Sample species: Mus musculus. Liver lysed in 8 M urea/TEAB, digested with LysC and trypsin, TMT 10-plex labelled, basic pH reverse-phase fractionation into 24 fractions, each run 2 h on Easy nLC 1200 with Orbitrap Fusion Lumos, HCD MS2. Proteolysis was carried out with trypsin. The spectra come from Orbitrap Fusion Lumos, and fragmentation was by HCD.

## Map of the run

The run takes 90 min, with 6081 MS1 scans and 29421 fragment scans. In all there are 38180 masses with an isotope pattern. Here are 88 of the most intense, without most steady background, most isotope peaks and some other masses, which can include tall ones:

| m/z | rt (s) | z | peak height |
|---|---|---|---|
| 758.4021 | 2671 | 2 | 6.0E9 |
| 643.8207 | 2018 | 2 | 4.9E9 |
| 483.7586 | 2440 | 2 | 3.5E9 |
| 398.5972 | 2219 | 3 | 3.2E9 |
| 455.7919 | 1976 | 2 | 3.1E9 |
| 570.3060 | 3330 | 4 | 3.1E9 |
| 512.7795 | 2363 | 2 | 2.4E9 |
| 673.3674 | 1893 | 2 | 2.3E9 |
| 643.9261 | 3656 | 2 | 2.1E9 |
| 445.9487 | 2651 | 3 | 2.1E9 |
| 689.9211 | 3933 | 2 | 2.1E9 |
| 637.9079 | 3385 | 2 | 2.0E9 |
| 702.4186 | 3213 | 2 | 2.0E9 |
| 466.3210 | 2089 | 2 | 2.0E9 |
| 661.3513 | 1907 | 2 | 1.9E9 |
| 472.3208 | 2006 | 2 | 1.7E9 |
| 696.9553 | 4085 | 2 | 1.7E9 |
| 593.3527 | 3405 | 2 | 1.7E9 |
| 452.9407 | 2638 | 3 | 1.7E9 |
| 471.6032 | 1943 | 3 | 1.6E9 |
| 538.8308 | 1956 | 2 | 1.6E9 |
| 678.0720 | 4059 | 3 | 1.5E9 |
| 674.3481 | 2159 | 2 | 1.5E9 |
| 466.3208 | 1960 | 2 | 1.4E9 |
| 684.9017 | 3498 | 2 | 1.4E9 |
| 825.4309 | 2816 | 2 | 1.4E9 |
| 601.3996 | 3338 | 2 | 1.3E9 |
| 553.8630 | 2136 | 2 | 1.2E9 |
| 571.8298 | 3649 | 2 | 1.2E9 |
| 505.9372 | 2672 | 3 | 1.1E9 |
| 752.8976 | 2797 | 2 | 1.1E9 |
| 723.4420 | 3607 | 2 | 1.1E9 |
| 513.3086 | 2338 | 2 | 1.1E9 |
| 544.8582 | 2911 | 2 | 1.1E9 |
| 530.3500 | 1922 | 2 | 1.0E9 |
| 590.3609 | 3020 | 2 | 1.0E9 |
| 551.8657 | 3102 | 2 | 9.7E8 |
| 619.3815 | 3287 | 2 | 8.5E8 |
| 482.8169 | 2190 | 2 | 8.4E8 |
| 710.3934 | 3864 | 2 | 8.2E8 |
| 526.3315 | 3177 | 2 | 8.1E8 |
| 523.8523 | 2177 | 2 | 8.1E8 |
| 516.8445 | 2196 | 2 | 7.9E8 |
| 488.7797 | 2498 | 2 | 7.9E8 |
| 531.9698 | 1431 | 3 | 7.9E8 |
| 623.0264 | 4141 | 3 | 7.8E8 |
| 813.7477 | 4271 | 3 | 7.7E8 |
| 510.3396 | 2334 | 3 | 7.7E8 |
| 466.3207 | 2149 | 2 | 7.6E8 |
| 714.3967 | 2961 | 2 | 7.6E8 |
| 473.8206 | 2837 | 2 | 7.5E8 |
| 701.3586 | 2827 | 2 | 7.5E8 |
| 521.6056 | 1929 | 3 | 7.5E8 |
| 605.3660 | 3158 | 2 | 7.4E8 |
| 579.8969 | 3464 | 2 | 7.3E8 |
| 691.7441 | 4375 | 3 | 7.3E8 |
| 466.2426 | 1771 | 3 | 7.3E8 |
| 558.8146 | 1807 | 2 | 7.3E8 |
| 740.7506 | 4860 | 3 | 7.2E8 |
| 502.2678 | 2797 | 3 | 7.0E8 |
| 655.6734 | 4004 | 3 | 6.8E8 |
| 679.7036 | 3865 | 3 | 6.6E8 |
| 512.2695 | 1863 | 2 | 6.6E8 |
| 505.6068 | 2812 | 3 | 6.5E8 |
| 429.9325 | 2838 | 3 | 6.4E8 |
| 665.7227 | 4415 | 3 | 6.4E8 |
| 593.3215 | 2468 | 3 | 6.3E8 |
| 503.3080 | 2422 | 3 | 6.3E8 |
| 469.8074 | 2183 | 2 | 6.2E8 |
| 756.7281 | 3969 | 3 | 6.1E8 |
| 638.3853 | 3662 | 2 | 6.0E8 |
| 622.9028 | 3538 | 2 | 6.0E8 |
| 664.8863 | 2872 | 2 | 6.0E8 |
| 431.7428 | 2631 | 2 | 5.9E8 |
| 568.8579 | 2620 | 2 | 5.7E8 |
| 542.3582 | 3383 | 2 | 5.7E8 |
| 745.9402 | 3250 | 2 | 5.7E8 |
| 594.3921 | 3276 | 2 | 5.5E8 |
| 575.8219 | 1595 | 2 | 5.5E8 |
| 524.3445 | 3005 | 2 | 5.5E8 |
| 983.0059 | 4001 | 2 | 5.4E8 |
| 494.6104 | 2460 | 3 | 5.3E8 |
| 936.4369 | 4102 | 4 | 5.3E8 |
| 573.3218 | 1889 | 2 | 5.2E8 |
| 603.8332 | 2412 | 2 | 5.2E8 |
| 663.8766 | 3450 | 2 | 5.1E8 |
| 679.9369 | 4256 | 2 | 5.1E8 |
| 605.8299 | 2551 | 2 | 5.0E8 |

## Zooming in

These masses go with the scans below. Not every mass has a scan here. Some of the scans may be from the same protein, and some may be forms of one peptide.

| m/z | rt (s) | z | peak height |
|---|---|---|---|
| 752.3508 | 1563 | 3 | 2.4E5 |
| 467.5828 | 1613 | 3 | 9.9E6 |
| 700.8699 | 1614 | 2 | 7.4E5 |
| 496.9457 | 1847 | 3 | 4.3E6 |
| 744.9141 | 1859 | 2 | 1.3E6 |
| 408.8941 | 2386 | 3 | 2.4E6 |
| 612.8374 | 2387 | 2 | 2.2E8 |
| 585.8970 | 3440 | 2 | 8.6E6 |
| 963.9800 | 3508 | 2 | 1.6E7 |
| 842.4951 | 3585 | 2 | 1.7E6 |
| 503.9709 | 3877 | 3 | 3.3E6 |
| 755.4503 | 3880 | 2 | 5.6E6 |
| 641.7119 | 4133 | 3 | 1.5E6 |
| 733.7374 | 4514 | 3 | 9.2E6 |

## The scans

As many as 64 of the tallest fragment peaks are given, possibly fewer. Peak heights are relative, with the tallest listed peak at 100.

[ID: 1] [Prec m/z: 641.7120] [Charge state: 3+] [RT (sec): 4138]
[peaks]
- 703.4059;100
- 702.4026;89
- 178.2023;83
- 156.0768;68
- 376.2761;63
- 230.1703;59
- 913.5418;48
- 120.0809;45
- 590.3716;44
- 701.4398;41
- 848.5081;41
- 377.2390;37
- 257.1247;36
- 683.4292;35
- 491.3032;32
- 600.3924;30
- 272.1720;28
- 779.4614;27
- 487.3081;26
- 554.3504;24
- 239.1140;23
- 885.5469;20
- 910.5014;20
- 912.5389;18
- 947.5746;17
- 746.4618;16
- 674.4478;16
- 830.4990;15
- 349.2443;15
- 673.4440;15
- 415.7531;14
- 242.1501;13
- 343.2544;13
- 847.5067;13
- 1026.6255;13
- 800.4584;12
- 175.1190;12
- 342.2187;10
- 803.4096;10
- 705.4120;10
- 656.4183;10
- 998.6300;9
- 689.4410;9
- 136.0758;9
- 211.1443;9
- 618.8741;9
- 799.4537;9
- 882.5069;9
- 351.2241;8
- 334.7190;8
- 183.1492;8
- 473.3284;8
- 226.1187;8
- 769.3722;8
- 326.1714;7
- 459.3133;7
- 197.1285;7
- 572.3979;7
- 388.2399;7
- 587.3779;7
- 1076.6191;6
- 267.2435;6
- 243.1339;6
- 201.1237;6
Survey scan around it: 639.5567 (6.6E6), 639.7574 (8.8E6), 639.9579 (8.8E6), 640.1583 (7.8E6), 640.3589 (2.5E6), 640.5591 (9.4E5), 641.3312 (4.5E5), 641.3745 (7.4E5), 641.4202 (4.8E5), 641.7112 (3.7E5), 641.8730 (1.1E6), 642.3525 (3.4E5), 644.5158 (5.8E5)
Peak labels: immonium F at 120.0809, tag ion at 230.1703, y1+ at 376.2761, b2+ at 388.2399, a3+ at 459.3133, b3+ at 487.3081, y2+ at 491.3032, a4+ at 572.3979, y3+ at 590.3716, b4+ at 600.3924, a5+ at 673.4440, b5-H2O+ at 683.4292, y4+ at 689.4410, b5+ at 701.4398, y5+ at 746.4618, b6-H2O+ at 830.4990, y6+ at 847.5067, b6+ at 848.5081, b7+ at 947.5746, b8+ at 1076.6191
ID: (+229.16)-SAVITFVETGVVDK(+229.16) (prob. 0.99)
From: N-myc-interactor (Nmi, O35309)

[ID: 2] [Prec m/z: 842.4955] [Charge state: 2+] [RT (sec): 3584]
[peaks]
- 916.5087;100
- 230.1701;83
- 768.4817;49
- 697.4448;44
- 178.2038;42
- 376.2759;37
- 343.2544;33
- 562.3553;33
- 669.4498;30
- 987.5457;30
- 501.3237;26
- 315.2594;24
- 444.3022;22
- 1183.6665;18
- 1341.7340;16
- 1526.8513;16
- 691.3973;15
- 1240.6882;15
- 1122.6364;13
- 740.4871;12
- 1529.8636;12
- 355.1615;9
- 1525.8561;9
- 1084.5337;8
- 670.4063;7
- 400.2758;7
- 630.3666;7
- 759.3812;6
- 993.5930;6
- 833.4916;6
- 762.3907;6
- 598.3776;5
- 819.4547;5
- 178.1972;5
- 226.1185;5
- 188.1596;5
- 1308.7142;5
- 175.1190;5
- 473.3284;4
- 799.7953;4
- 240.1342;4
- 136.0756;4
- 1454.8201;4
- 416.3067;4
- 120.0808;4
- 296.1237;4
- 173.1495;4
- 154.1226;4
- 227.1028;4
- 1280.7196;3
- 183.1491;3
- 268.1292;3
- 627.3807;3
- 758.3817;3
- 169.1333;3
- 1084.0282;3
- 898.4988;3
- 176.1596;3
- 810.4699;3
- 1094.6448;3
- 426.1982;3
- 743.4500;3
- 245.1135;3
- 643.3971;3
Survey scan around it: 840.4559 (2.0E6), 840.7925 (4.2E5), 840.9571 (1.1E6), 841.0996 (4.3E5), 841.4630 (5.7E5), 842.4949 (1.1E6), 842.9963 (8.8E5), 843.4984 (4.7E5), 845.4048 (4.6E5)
Peak labels: internal-PQ at 226.1185, tag ion at 230.1701, a1+ at 315.2594, b1+ at 343.2544, internal-PQE at 355.1615, y1+ at 376.2759, a2+ at 416.3067, internal-APQE at 426.1982, b2+ at 444.3022, a3+ at 473.3284, b3+ at 501.3237, y2+ at 562.3553, b4+ at 598.3776, a5+ at 669.4498, y3+ at 691.3973, b5+ at 697.4448, a6+ at 740.4871, b6+ at 768.4817, y4+ at 819.4547, precursor-H2O++ at 833.4916, y5-H2O+ at 898.4988, y5+ at 916.5087, y6+ at 987.5457, b8+ at 993.5930, a9+ at 1094.6448, b9+ at 1122.6364, y8+ at 1183.6665, y9+ at 1240.6882, a10+ at 1280.7196, b10+ at 1308.7142, y10+ at 1341.7340
ID: (+229.16)-LTGPVAPQEWK(+229.16) (prob. 0.99)
From: Transferrin receptor protein 2 (Tfr2, Q9JKX3)

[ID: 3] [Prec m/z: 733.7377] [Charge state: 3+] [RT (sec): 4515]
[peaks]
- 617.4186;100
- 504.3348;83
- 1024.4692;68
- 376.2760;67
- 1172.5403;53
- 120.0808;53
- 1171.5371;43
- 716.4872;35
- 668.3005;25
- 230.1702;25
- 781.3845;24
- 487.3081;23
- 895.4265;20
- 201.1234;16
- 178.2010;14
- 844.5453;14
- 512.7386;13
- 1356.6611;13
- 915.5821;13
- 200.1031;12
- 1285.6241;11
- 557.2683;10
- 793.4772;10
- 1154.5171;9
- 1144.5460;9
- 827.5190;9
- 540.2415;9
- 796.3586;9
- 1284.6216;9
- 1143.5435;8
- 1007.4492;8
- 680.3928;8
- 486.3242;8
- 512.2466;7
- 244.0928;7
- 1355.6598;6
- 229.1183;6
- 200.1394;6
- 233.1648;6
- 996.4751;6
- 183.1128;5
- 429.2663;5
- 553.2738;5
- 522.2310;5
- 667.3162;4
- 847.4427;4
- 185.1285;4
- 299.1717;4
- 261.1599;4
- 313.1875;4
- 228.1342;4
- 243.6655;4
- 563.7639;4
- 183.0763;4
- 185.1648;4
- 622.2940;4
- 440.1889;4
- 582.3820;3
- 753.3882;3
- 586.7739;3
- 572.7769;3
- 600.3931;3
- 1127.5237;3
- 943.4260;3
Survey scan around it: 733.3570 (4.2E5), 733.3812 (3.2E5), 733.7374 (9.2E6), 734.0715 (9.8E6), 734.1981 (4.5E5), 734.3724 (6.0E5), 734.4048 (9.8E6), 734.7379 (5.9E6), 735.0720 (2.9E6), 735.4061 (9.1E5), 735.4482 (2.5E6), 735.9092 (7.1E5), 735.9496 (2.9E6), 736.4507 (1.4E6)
Peak labels: immonium F at 120.0808, internal-LA at 185.1285, internal-AQ at 200.1031, internal-LN-CO at 200.1394, a2+ at 201.1234, internal-LN at 228.1342, b2+ at 229.1183, tag ion at 230.1702, internal-FL-CO at 233.1648, internal-NE at 244.0928, internal-FL at 261.1599, internal-AQV at 299.1717, internal-LAQ at 313.1875, y1+ at 376.2760, internal-SSHQ at 440.1889, y2-H2O+ at 486.3242, y2-NH3+ at 487.3081, y2+ at 504.3348, a5+ at 512.2466, b9++ at 512.7386, b5-H2O+ at 522.2310, b5+ at 540.2415, y3-NH3+ at 600.3931, y3+ at 617.4186, b6+ at 668.3005, y4+ at 716.4872, a7+ at 753.3882, b7+ at 781.3845, y5-NH3+ at 827.5190, y5+ at 844.5453, b8+ at 895.4265, y6+ at 915.5821, a9+ at 996.4751, b9-NH3+ at 1007.4492, b9+ at 1024.4692, a10+ at 1143.5435, a10+ 13C at 1144.5460, b10-NH3+ at 1154.5171, b10+ at 1171.5371, b10+ 13C at 1172.5403, b11+ at 1284.6216, b11+ 13C at 1285.6241, b12+ at 1355.6598
ID: DLSSHQLNEFLAQVLQK(+229.16) (prob. 0.99)
From: Leukotriene A-4 hydrolase (Lta4h, P24527)

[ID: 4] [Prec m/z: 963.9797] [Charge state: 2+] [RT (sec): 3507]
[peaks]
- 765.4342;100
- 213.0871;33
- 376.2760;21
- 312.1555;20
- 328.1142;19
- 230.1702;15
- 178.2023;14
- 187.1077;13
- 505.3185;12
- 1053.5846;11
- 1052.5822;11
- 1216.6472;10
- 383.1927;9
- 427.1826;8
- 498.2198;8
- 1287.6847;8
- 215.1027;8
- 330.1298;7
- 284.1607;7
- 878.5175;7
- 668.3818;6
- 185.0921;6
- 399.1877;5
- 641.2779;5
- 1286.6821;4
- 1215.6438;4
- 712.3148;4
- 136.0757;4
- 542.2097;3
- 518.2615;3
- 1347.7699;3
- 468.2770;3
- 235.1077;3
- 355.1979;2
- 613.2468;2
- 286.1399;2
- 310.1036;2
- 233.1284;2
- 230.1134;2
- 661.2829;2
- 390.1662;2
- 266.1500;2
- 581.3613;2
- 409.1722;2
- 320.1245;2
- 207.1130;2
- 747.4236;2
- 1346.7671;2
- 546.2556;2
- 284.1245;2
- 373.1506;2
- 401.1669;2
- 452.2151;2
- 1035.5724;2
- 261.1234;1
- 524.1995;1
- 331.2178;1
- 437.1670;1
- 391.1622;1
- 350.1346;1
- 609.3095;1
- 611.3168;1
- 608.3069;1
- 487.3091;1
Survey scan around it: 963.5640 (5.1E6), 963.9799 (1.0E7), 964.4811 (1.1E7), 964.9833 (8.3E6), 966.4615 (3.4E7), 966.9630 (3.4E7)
Peak labels: immonium Y at 136.0757, internal-DP-CO at 185.0921, a2+ at 187.1077, internal-AY-CO at 207.1130, internal-DP at 213.0871, b2+ at 215.1027, tag ion at 230.1702, internal-PY-CO at 233.1284, internal-AY at 235.1077, internal-PY at 261.1234, internal-DVA at 286.1399, internal-VDP at 312.1555, internal-DPD at 328.1142, b3+ at 330.1298, y1+ at 376.2760, internal-PDVA at 383.1927, internal-PYE at 390.1662, a4+ at 399.1877, b4-H2O+ at 409.1722, b4+ at 427.1826, y2-H2O+ at 487.3091, y2+ at 505.3185, b5-H2O+ at 524.1995, b5+ at 542.2097, internal-PDVAY at 546.2556, b6+ at 641.2779, y3+ at 668.3818, b7+ at 712.3148, y4-H2O+ at 747.4236, y4+ at 765.4342, y5+ at 878.5175, y7+ at 1052.5822, y7+ 13C at 1053.5846, y8+ at 1215.6438, y9+ at 1286.6821
ID: DVDPDVAYSSIPYEK(+229.16) (prob. 0.99)
From: Leukotriene A-4 hydrolase (Lta4h, P24527)

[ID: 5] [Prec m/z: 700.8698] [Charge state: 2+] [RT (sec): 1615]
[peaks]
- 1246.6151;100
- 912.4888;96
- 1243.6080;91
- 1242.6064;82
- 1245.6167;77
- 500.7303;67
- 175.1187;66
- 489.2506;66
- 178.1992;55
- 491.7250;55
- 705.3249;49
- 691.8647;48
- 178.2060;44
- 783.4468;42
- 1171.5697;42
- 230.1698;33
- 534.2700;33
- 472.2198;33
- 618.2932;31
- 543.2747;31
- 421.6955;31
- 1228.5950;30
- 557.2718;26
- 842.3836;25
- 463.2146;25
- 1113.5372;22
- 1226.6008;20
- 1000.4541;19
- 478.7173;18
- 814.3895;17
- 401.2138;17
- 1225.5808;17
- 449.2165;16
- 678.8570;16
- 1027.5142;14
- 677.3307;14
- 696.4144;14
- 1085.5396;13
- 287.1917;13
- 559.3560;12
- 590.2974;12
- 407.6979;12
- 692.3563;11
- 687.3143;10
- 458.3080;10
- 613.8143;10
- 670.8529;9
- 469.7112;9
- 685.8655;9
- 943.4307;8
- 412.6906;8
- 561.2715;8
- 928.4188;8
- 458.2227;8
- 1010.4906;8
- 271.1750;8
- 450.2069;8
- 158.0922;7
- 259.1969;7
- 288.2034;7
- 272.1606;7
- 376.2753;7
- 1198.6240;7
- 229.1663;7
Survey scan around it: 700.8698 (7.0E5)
Peak labels: y1-NH3+ at 158.0922, y1+ at 175.1187, tag ion at 230.1698, a1+ at 259.1969, y2-NH3+ at 271.1750, internal-TGI at 272.1606, b1+ at 287.1917, y2+ at 288.2034, b6-H2O++ at 412.6906, b6++ at 421.6955, y4+ at 458.3080, b7-H2O++ at 463.2146, b7++ at 472.2198, b3+ at 489.2506, b8-H2O++ at 491.7250, b8++ at 500.7303, b9++ at 557.2718, y5+ at 559.3560, a4+ at 590.2974, b10++ at 613.8143, b4+ at 618.2932, a5+ at 677.3307, b5-H2O+ at 687.3143, precursor-H2O++ at 691.8647, precursor-NH3++ at 692.3563, y6+ at 696.4144, b5+ at 705.3249, y7+ at 783.4468, a6+ at 814.3895, b6+ at 842.3836, y8+ at 912.4888, b7+ at 943.4307, b8+ at 1000.4541, y9-NH3+ at 1010.4906, y9+ at 1027.5142, a9+ at 1085.5396, b9+ at 1113.5372
ID: (+229.16)-GSDESHTGILR (prob. 0.99)
From: Methionine-R-sulfoxide reductase B2, mitochondrial (Msrb2, Q78J03)

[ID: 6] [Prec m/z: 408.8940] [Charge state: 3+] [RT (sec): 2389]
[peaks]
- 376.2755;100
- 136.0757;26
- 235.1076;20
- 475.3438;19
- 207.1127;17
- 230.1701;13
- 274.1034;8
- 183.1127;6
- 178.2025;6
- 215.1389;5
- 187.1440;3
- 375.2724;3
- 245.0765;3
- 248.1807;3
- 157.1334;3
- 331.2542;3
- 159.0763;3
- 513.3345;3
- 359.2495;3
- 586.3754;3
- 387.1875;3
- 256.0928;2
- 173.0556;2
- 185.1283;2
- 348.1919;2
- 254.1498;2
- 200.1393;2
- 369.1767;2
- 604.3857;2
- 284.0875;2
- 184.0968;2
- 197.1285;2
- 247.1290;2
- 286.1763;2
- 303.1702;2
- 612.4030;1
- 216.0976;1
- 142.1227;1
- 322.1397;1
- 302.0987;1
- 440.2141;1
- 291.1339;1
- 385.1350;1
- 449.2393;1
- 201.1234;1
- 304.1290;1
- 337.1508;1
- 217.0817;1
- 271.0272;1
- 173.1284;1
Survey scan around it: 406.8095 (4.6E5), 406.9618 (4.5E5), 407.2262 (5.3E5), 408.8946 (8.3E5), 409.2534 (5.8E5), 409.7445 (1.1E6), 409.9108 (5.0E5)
Peak labels: immonium Y at 136.0757, internal-AL-CO at 157.1334, internal-TG at 159.0763, internal-GD at 173.0556, internal-AL at 185.1283, internal-LT-CO at 187.1440, internal-LT-H2O at 197.1285, a2+ at 207.1127, internal-LT at 215.1389, internal-DE-CO at 217.0817, tag ion at 230.1701, b2+ at 235.1076, internal-DE at 245.0765, internal-TGD-H2O at 256.0928, internal-TGD at 274.1034, internal-GDE-H2O at 284.0875, internal-ALT at 286.1763, internal-GDE at 302.0987, b3+ at 348.1919, y1-NH3+ at 359.2495, y1+ at 376.2755, internal-LTGD at 387.1875, b4+ at 449.2393, y2+ at 475.3438, y3-H2O+ at 586.3754, y3+ at 604.3857
ID: YALTGDEVK(+229.16) (prob. 0.99)
From: Small ribosomal subunit protein eS4 (Rps4x, P62702)

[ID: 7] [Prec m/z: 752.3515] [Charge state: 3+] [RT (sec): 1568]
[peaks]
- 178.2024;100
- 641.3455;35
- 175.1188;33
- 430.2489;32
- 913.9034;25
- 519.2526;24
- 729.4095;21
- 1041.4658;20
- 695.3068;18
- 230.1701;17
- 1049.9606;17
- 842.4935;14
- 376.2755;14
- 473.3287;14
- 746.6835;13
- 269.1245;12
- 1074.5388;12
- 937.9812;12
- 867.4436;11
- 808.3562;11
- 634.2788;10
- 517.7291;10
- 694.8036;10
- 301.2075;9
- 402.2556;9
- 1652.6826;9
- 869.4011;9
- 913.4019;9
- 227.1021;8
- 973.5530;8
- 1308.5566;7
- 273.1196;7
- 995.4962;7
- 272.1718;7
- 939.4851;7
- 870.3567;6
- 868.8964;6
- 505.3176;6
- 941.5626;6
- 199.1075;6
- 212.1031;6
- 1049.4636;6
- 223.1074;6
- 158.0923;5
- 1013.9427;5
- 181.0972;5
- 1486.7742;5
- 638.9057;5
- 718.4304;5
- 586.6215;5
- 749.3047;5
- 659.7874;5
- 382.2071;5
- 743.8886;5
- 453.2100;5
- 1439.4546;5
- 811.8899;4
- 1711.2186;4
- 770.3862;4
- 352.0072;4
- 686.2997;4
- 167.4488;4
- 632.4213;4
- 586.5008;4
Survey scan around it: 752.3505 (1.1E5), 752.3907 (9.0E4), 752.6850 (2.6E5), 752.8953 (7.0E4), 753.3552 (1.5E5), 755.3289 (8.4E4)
Peak labels: y1-NH3+ at 158.0923, y1+ at 175.1188, y4-NH3++ at 223.1074, tag ion at 230.1701, y2-NH3+ at 273.1196, b1+ at 301.2075, a2+ at 402.2556, b2+ at 430.2489, y8++ at 453.2100, y9++ at 517.7291, y5+ at 519.2526, y6+ at 634.2788, b4+ at 641.3455, y13++ at 694.8036, y7+ at 749.3047, b6+ at 867.4436, b14++ at 868.8964, b14++ 13C at 869.4011, y17++ at 913.4019, b8+ at 995.4962, b9-H2O+ at 1074.5388
ID: (+229.16)-AEPNPEAGPEERDDGATDR (prob. 0.99)
From: Diacylglycerol kinase zeta (Dgkz, Q80UP3)

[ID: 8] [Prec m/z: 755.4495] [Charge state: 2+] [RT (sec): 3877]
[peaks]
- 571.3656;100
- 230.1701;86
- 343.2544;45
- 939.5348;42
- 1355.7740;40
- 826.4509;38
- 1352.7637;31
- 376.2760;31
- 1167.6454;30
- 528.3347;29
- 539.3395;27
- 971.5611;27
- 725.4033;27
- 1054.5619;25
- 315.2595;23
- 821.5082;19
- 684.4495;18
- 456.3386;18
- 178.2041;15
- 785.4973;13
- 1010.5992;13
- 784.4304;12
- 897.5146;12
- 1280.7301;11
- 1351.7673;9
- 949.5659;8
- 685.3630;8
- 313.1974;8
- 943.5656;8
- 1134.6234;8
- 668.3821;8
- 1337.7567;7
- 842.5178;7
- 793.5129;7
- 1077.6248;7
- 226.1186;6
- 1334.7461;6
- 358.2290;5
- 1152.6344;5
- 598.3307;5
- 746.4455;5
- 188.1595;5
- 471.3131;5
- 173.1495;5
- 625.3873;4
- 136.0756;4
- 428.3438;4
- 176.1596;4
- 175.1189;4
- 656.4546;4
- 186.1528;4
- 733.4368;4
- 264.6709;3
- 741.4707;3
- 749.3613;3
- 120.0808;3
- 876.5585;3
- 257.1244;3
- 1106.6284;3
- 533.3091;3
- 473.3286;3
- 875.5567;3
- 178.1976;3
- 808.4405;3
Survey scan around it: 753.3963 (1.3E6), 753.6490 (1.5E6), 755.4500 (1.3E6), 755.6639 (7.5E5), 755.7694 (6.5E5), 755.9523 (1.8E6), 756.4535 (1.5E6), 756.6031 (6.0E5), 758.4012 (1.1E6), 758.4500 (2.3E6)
Peak labels: immonium Y at 136.0756, tag ion at 230.1701, a1+ at 315.2595, b1+ at 343.2544, y1+ at 376.2760, a2+ at 428.3438, b2+ at 456.3386, y2+ at 539.3395, b3+ at 571.3656, a4+ at 656.4546, y3+ at 668.3821, b4+ at 684.4495, y4+ at 725.4033, precursor-H2O++ at 746.4455, b5+ at 785.4973, y5-H2O+ at 808.4405, y5+ at 826.4509, b6+ at 842.5178, y6+ at 939.5348, a7+ at 943.5656, b7+ at 971.5611, y7+ at 1054.5619, a8+ at 1106.6284, b8+ at 1134.6234, y8+ at 1167.6454
ID: (+229.16)-LLDITGEYK(+229.16) (prob. 0.99)
From: Monocarboxylate transporter 2 (Slc16a7, O70451)

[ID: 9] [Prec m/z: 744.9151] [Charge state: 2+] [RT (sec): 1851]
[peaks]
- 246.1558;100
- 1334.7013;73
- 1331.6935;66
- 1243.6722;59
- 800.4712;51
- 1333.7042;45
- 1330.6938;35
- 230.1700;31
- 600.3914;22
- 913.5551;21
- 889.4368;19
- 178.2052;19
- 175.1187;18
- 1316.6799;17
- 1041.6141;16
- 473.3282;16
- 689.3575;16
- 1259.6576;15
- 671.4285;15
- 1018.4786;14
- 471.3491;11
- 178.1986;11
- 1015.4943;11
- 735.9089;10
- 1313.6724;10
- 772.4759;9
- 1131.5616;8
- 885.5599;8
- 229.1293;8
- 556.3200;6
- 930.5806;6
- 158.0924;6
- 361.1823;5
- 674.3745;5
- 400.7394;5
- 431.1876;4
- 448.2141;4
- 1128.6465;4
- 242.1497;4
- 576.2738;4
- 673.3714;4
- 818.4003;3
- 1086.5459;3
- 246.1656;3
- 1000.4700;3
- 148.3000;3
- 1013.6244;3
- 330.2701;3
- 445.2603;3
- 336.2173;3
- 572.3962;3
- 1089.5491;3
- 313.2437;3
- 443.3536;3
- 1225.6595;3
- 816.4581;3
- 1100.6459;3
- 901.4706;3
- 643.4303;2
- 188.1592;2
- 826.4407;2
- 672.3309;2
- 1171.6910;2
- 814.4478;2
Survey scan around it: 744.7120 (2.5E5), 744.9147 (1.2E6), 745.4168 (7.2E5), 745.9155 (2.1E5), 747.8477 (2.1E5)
Peak labels: y1-NH3+ at 158.0924, y1+ at 175.1187, y2-NH3+ at 229.1293, tag ion at 230.1700, internal-LQ at 242.1497, y2+ at 246.1558, a1+ at 330.2701, y3+ at 361.1823, b5++ at 400.7394, y4-NH3+ at 431.1876, a2+ at 443.3536, y4+ at 448.2141, b2+ at 471.3491, a3+ at 572.3962, y5+ at 576.2738, b3+ at 600.3914, a4+ at 643.4303, b4+ at 671.4285, y6-NH3+ at 672.3309, y6+ at 689.3575, precursor-H2O++ at 735.9089, a5+ at 772.4759, b5+ at 800.4712, y7+ at 818.4003, a6+ at 885.5599, y8+ at 889.4368, b6+ at 913.5551, y9-H2O+ at 1000.4700, a7+ at 1013.6244, y9+ at 1018.4786, b7+ at 1041.6141, a8+ at 1100.6459, b8+ at 1128.6465, y10+ at 1131.5616, b9-H2O+ at 1225.6595, b9+ at 1243.6722
ID: K(+229.16)LEAELQSDAR (prob. 0.55); (+229.16)-KLEAELQSDAR (prob. 0.40)
These differ only in where the modification sits.
From: N-myc-interactor (Nmi, O35309)

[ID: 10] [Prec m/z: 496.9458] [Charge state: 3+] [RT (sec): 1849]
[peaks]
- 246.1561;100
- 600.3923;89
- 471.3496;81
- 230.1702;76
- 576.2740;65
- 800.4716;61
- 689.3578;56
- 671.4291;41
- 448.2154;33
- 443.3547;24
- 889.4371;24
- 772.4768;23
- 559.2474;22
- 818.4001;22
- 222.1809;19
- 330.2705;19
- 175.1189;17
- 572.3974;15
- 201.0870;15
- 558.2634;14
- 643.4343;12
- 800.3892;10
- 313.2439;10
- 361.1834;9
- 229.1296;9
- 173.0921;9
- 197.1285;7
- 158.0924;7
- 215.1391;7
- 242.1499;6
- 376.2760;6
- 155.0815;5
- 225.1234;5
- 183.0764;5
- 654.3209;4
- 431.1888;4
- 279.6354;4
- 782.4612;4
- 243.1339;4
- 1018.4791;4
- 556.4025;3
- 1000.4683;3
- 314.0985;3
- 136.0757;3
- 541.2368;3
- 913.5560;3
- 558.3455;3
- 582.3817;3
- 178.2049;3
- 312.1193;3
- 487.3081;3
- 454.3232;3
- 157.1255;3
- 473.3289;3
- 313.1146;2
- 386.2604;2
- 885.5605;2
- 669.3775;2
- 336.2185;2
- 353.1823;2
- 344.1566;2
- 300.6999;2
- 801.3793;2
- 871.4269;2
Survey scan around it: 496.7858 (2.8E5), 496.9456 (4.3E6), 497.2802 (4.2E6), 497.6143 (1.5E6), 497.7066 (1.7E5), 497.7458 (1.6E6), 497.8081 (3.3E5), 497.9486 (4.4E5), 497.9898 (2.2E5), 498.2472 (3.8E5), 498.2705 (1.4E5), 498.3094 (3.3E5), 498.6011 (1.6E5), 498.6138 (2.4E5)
Peak labels: y1-NH3+ at 158.0924, internal-EA-CO at 173.0921, y1+ at 175.1189, internal-EA-H2O at 183.0764, internal-EA at 201.0870, internal-LE-CO at 215.1391, internal-LE-H2O at 225.1234, y2-NH3+ at 229.1296, tag ion at 230.1702, internal-LQ at 242.1499, internal-LE at 243.1339, y2+ at 246.1561, y5-H2O++ at 279.6354, b3++ at 300.6999, a1+ at 330.2705, b4++ at 336.2185, y3-NH3+ at 344.1566, y3+ at 361.1834, y4-NH3+ at 431.1888, a2+ at 443.3547, y4+ at 448.2154, b2-NH3+ at 454.3232, b2+ at 471.3496, y5-H2O+ at 558.2634, y5-NH3+ at 559.2474, a3+ at 572.3974, y5+ at 576.2740, b3-H2O+ at 582.3817, b3+ at 600.3923, a4+ at 643.4343, b4+ at 671.4291, y6+ at 689.3578, a5+ at 772.4768, b5-H2O+ at 782.4612, y7-H2O+ at 800.3892, b5+ at 800.4716, y7-NH3+ at 801.3793, y7+ at 818.4001, y8-H2O+ at 871.4269, a6+ at 885.5605, y8+ at 889.4371, b6+ at 913.5560, y9-H2O+ at 1000.4683, y9+ at 1018.4791
ID: K(+229.16)LEAELQSDAR (prob. 0.98)
From: N-myc-interactor (Nmi, O35309)

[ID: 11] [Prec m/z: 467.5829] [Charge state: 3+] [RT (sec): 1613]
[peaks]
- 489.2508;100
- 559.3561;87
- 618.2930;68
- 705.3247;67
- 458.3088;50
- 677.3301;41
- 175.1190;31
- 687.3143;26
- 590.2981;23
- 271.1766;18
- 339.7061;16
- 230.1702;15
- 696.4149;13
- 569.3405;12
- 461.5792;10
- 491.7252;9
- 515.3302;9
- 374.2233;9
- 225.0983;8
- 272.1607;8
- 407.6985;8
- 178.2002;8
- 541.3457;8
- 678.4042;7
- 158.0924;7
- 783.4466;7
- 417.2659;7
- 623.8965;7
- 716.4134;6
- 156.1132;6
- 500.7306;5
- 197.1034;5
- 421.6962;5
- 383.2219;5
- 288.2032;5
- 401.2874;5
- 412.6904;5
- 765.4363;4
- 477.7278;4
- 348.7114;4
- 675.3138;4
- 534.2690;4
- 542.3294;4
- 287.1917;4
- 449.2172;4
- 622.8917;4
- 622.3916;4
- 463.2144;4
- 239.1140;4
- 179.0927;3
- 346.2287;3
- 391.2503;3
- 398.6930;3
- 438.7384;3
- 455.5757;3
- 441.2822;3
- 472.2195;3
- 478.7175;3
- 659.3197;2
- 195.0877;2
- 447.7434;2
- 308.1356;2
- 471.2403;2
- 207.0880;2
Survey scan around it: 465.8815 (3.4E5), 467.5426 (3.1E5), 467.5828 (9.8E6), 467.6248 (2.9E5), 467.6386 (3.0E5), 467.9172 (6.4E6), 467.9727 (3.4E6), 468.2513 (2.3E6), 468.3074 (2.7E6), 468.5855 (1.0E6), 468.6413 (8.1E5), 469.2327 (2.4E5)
The same neutral mass as scan 5, at another charge and at about the same time. Shared peaks include that scan's b7++, b8++, y1+, y2+, y4+, y5+, y6+ and y7+.
Peak labels: y1-NH3+ at 158.0924, y1+ at 175.1190, internal-SH-CO at 197.1034, internal-SH-H2O at 207.0880, internal-SH at 225.0983, tag ion at 230.1702, internal-HT at 239.1140, y2-NH3+ at 271.1766, internal-TGI at 272.1607, b1+ at 287.1917, y2+ at 288.2032, y6-H2O++ at 339.7061, a2+ at 346.2287, y6++ at 348.7114, b2+ at 374.2233, y7-H2O++ at 383.2219, y3+ at 401.2874, b6-H2O++ at 412.6904, b6++ at 421.6962, y4-NH3+ at 441.2822, y8-H2O++ at 447.7434, y4+ at 458.3088, precursor-H2O+++ at 461.5792, b7-H2O++ at 463.2144, b3-H2O+ at 471.2403, b7++ at 472.2195, b3+ at 489.2508, b8-H2O++ at 491.7252, b8++ at 500.7306, y5-H2O+ at 541.3457, y5-NH3+ at 542.3294, y5+ at 559.3561, a4+ at 590.2981, b4+ at 618.2930, a5+ at 677.3301, y6-H2O+ at 678.4042, b5-H2O+ at 687.3143, y6+ at 696.4149, b5+ at 705.3247, y7-H2O+ at 765.4363, y7+ at 783.4466
ID: (+229.16)-GSDESHTGILR (prob. 0.99)
From: Methionine-R-sulfoxide reductase B2, mitochondrial (Msrb2, Q78J03)

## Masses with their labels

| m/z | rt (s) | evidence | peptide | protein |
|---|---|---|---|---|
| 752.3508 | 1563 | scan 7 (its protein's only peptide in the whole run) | (+229.16)-AEPNPEAGPEERDDGATDR | Dgkz (rests on one peptide) |
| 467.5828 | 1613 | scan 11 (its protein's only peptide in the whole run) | (+229.16)-GSDESHTGILR | Msrb2 (rests on one peptide) |
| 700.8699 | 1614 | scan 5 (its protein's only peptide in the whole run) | (+229.16)-GSDESHTGILR | Msrb2 (rests on one peptide) |
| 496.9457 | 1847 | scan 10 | K(+229.16)LEAELQSDAR | Nmi |
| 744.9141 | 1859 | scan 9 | K(+229.16)LEAELQSDAR (site uncertain) | Nmi |
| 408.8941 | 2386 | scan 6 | YALTGDEVK(+229.16) | Rps4x |
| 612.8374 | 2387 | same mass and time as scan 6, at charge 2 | YALTGDEVK(+229.16) | Rps4x |
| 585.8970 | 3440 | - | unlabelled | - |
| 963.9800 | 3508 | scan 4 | DVDPDVAYSSIPYEK(+229.16) | Lta4h |
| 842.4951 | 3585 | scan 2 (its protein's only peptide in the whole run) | (+229.16)-LTGPVAPQEWK(+229.16) | Tfr2 (rests on one peptide) |
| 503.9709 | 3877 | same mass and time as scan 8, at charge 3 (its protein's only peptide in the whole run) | (+229.16)-LLDITGEYK(+229.16) | Slc16a7 (rests on one peptide) |
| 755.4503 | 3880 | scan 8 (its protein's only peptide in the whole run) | (+229.16)-LLDITGEYK(+229.16) | Slc16a7 (rests on one peptide) |
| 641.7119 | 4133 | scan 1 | (+229.16)-SAVITFVETGVVDK(+229.16) | Nmi |
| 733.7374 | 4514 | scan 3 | DLSSHQLNEFLAQVLQK(+229.16) | Lta4h |

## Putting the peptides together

- Scans 1, 9 and 10: 2 peptides of N-myc-interactor (Nmi, O35309). These scans cover residues 47-57 and 203-216 of its 314 residues.
- Scans 3 and 4: 2 peptides of Leukotriene A-4 hydrolase (Lta4h, P24527). These scans cover residues 372-386 and 494-510 of its 611 residues.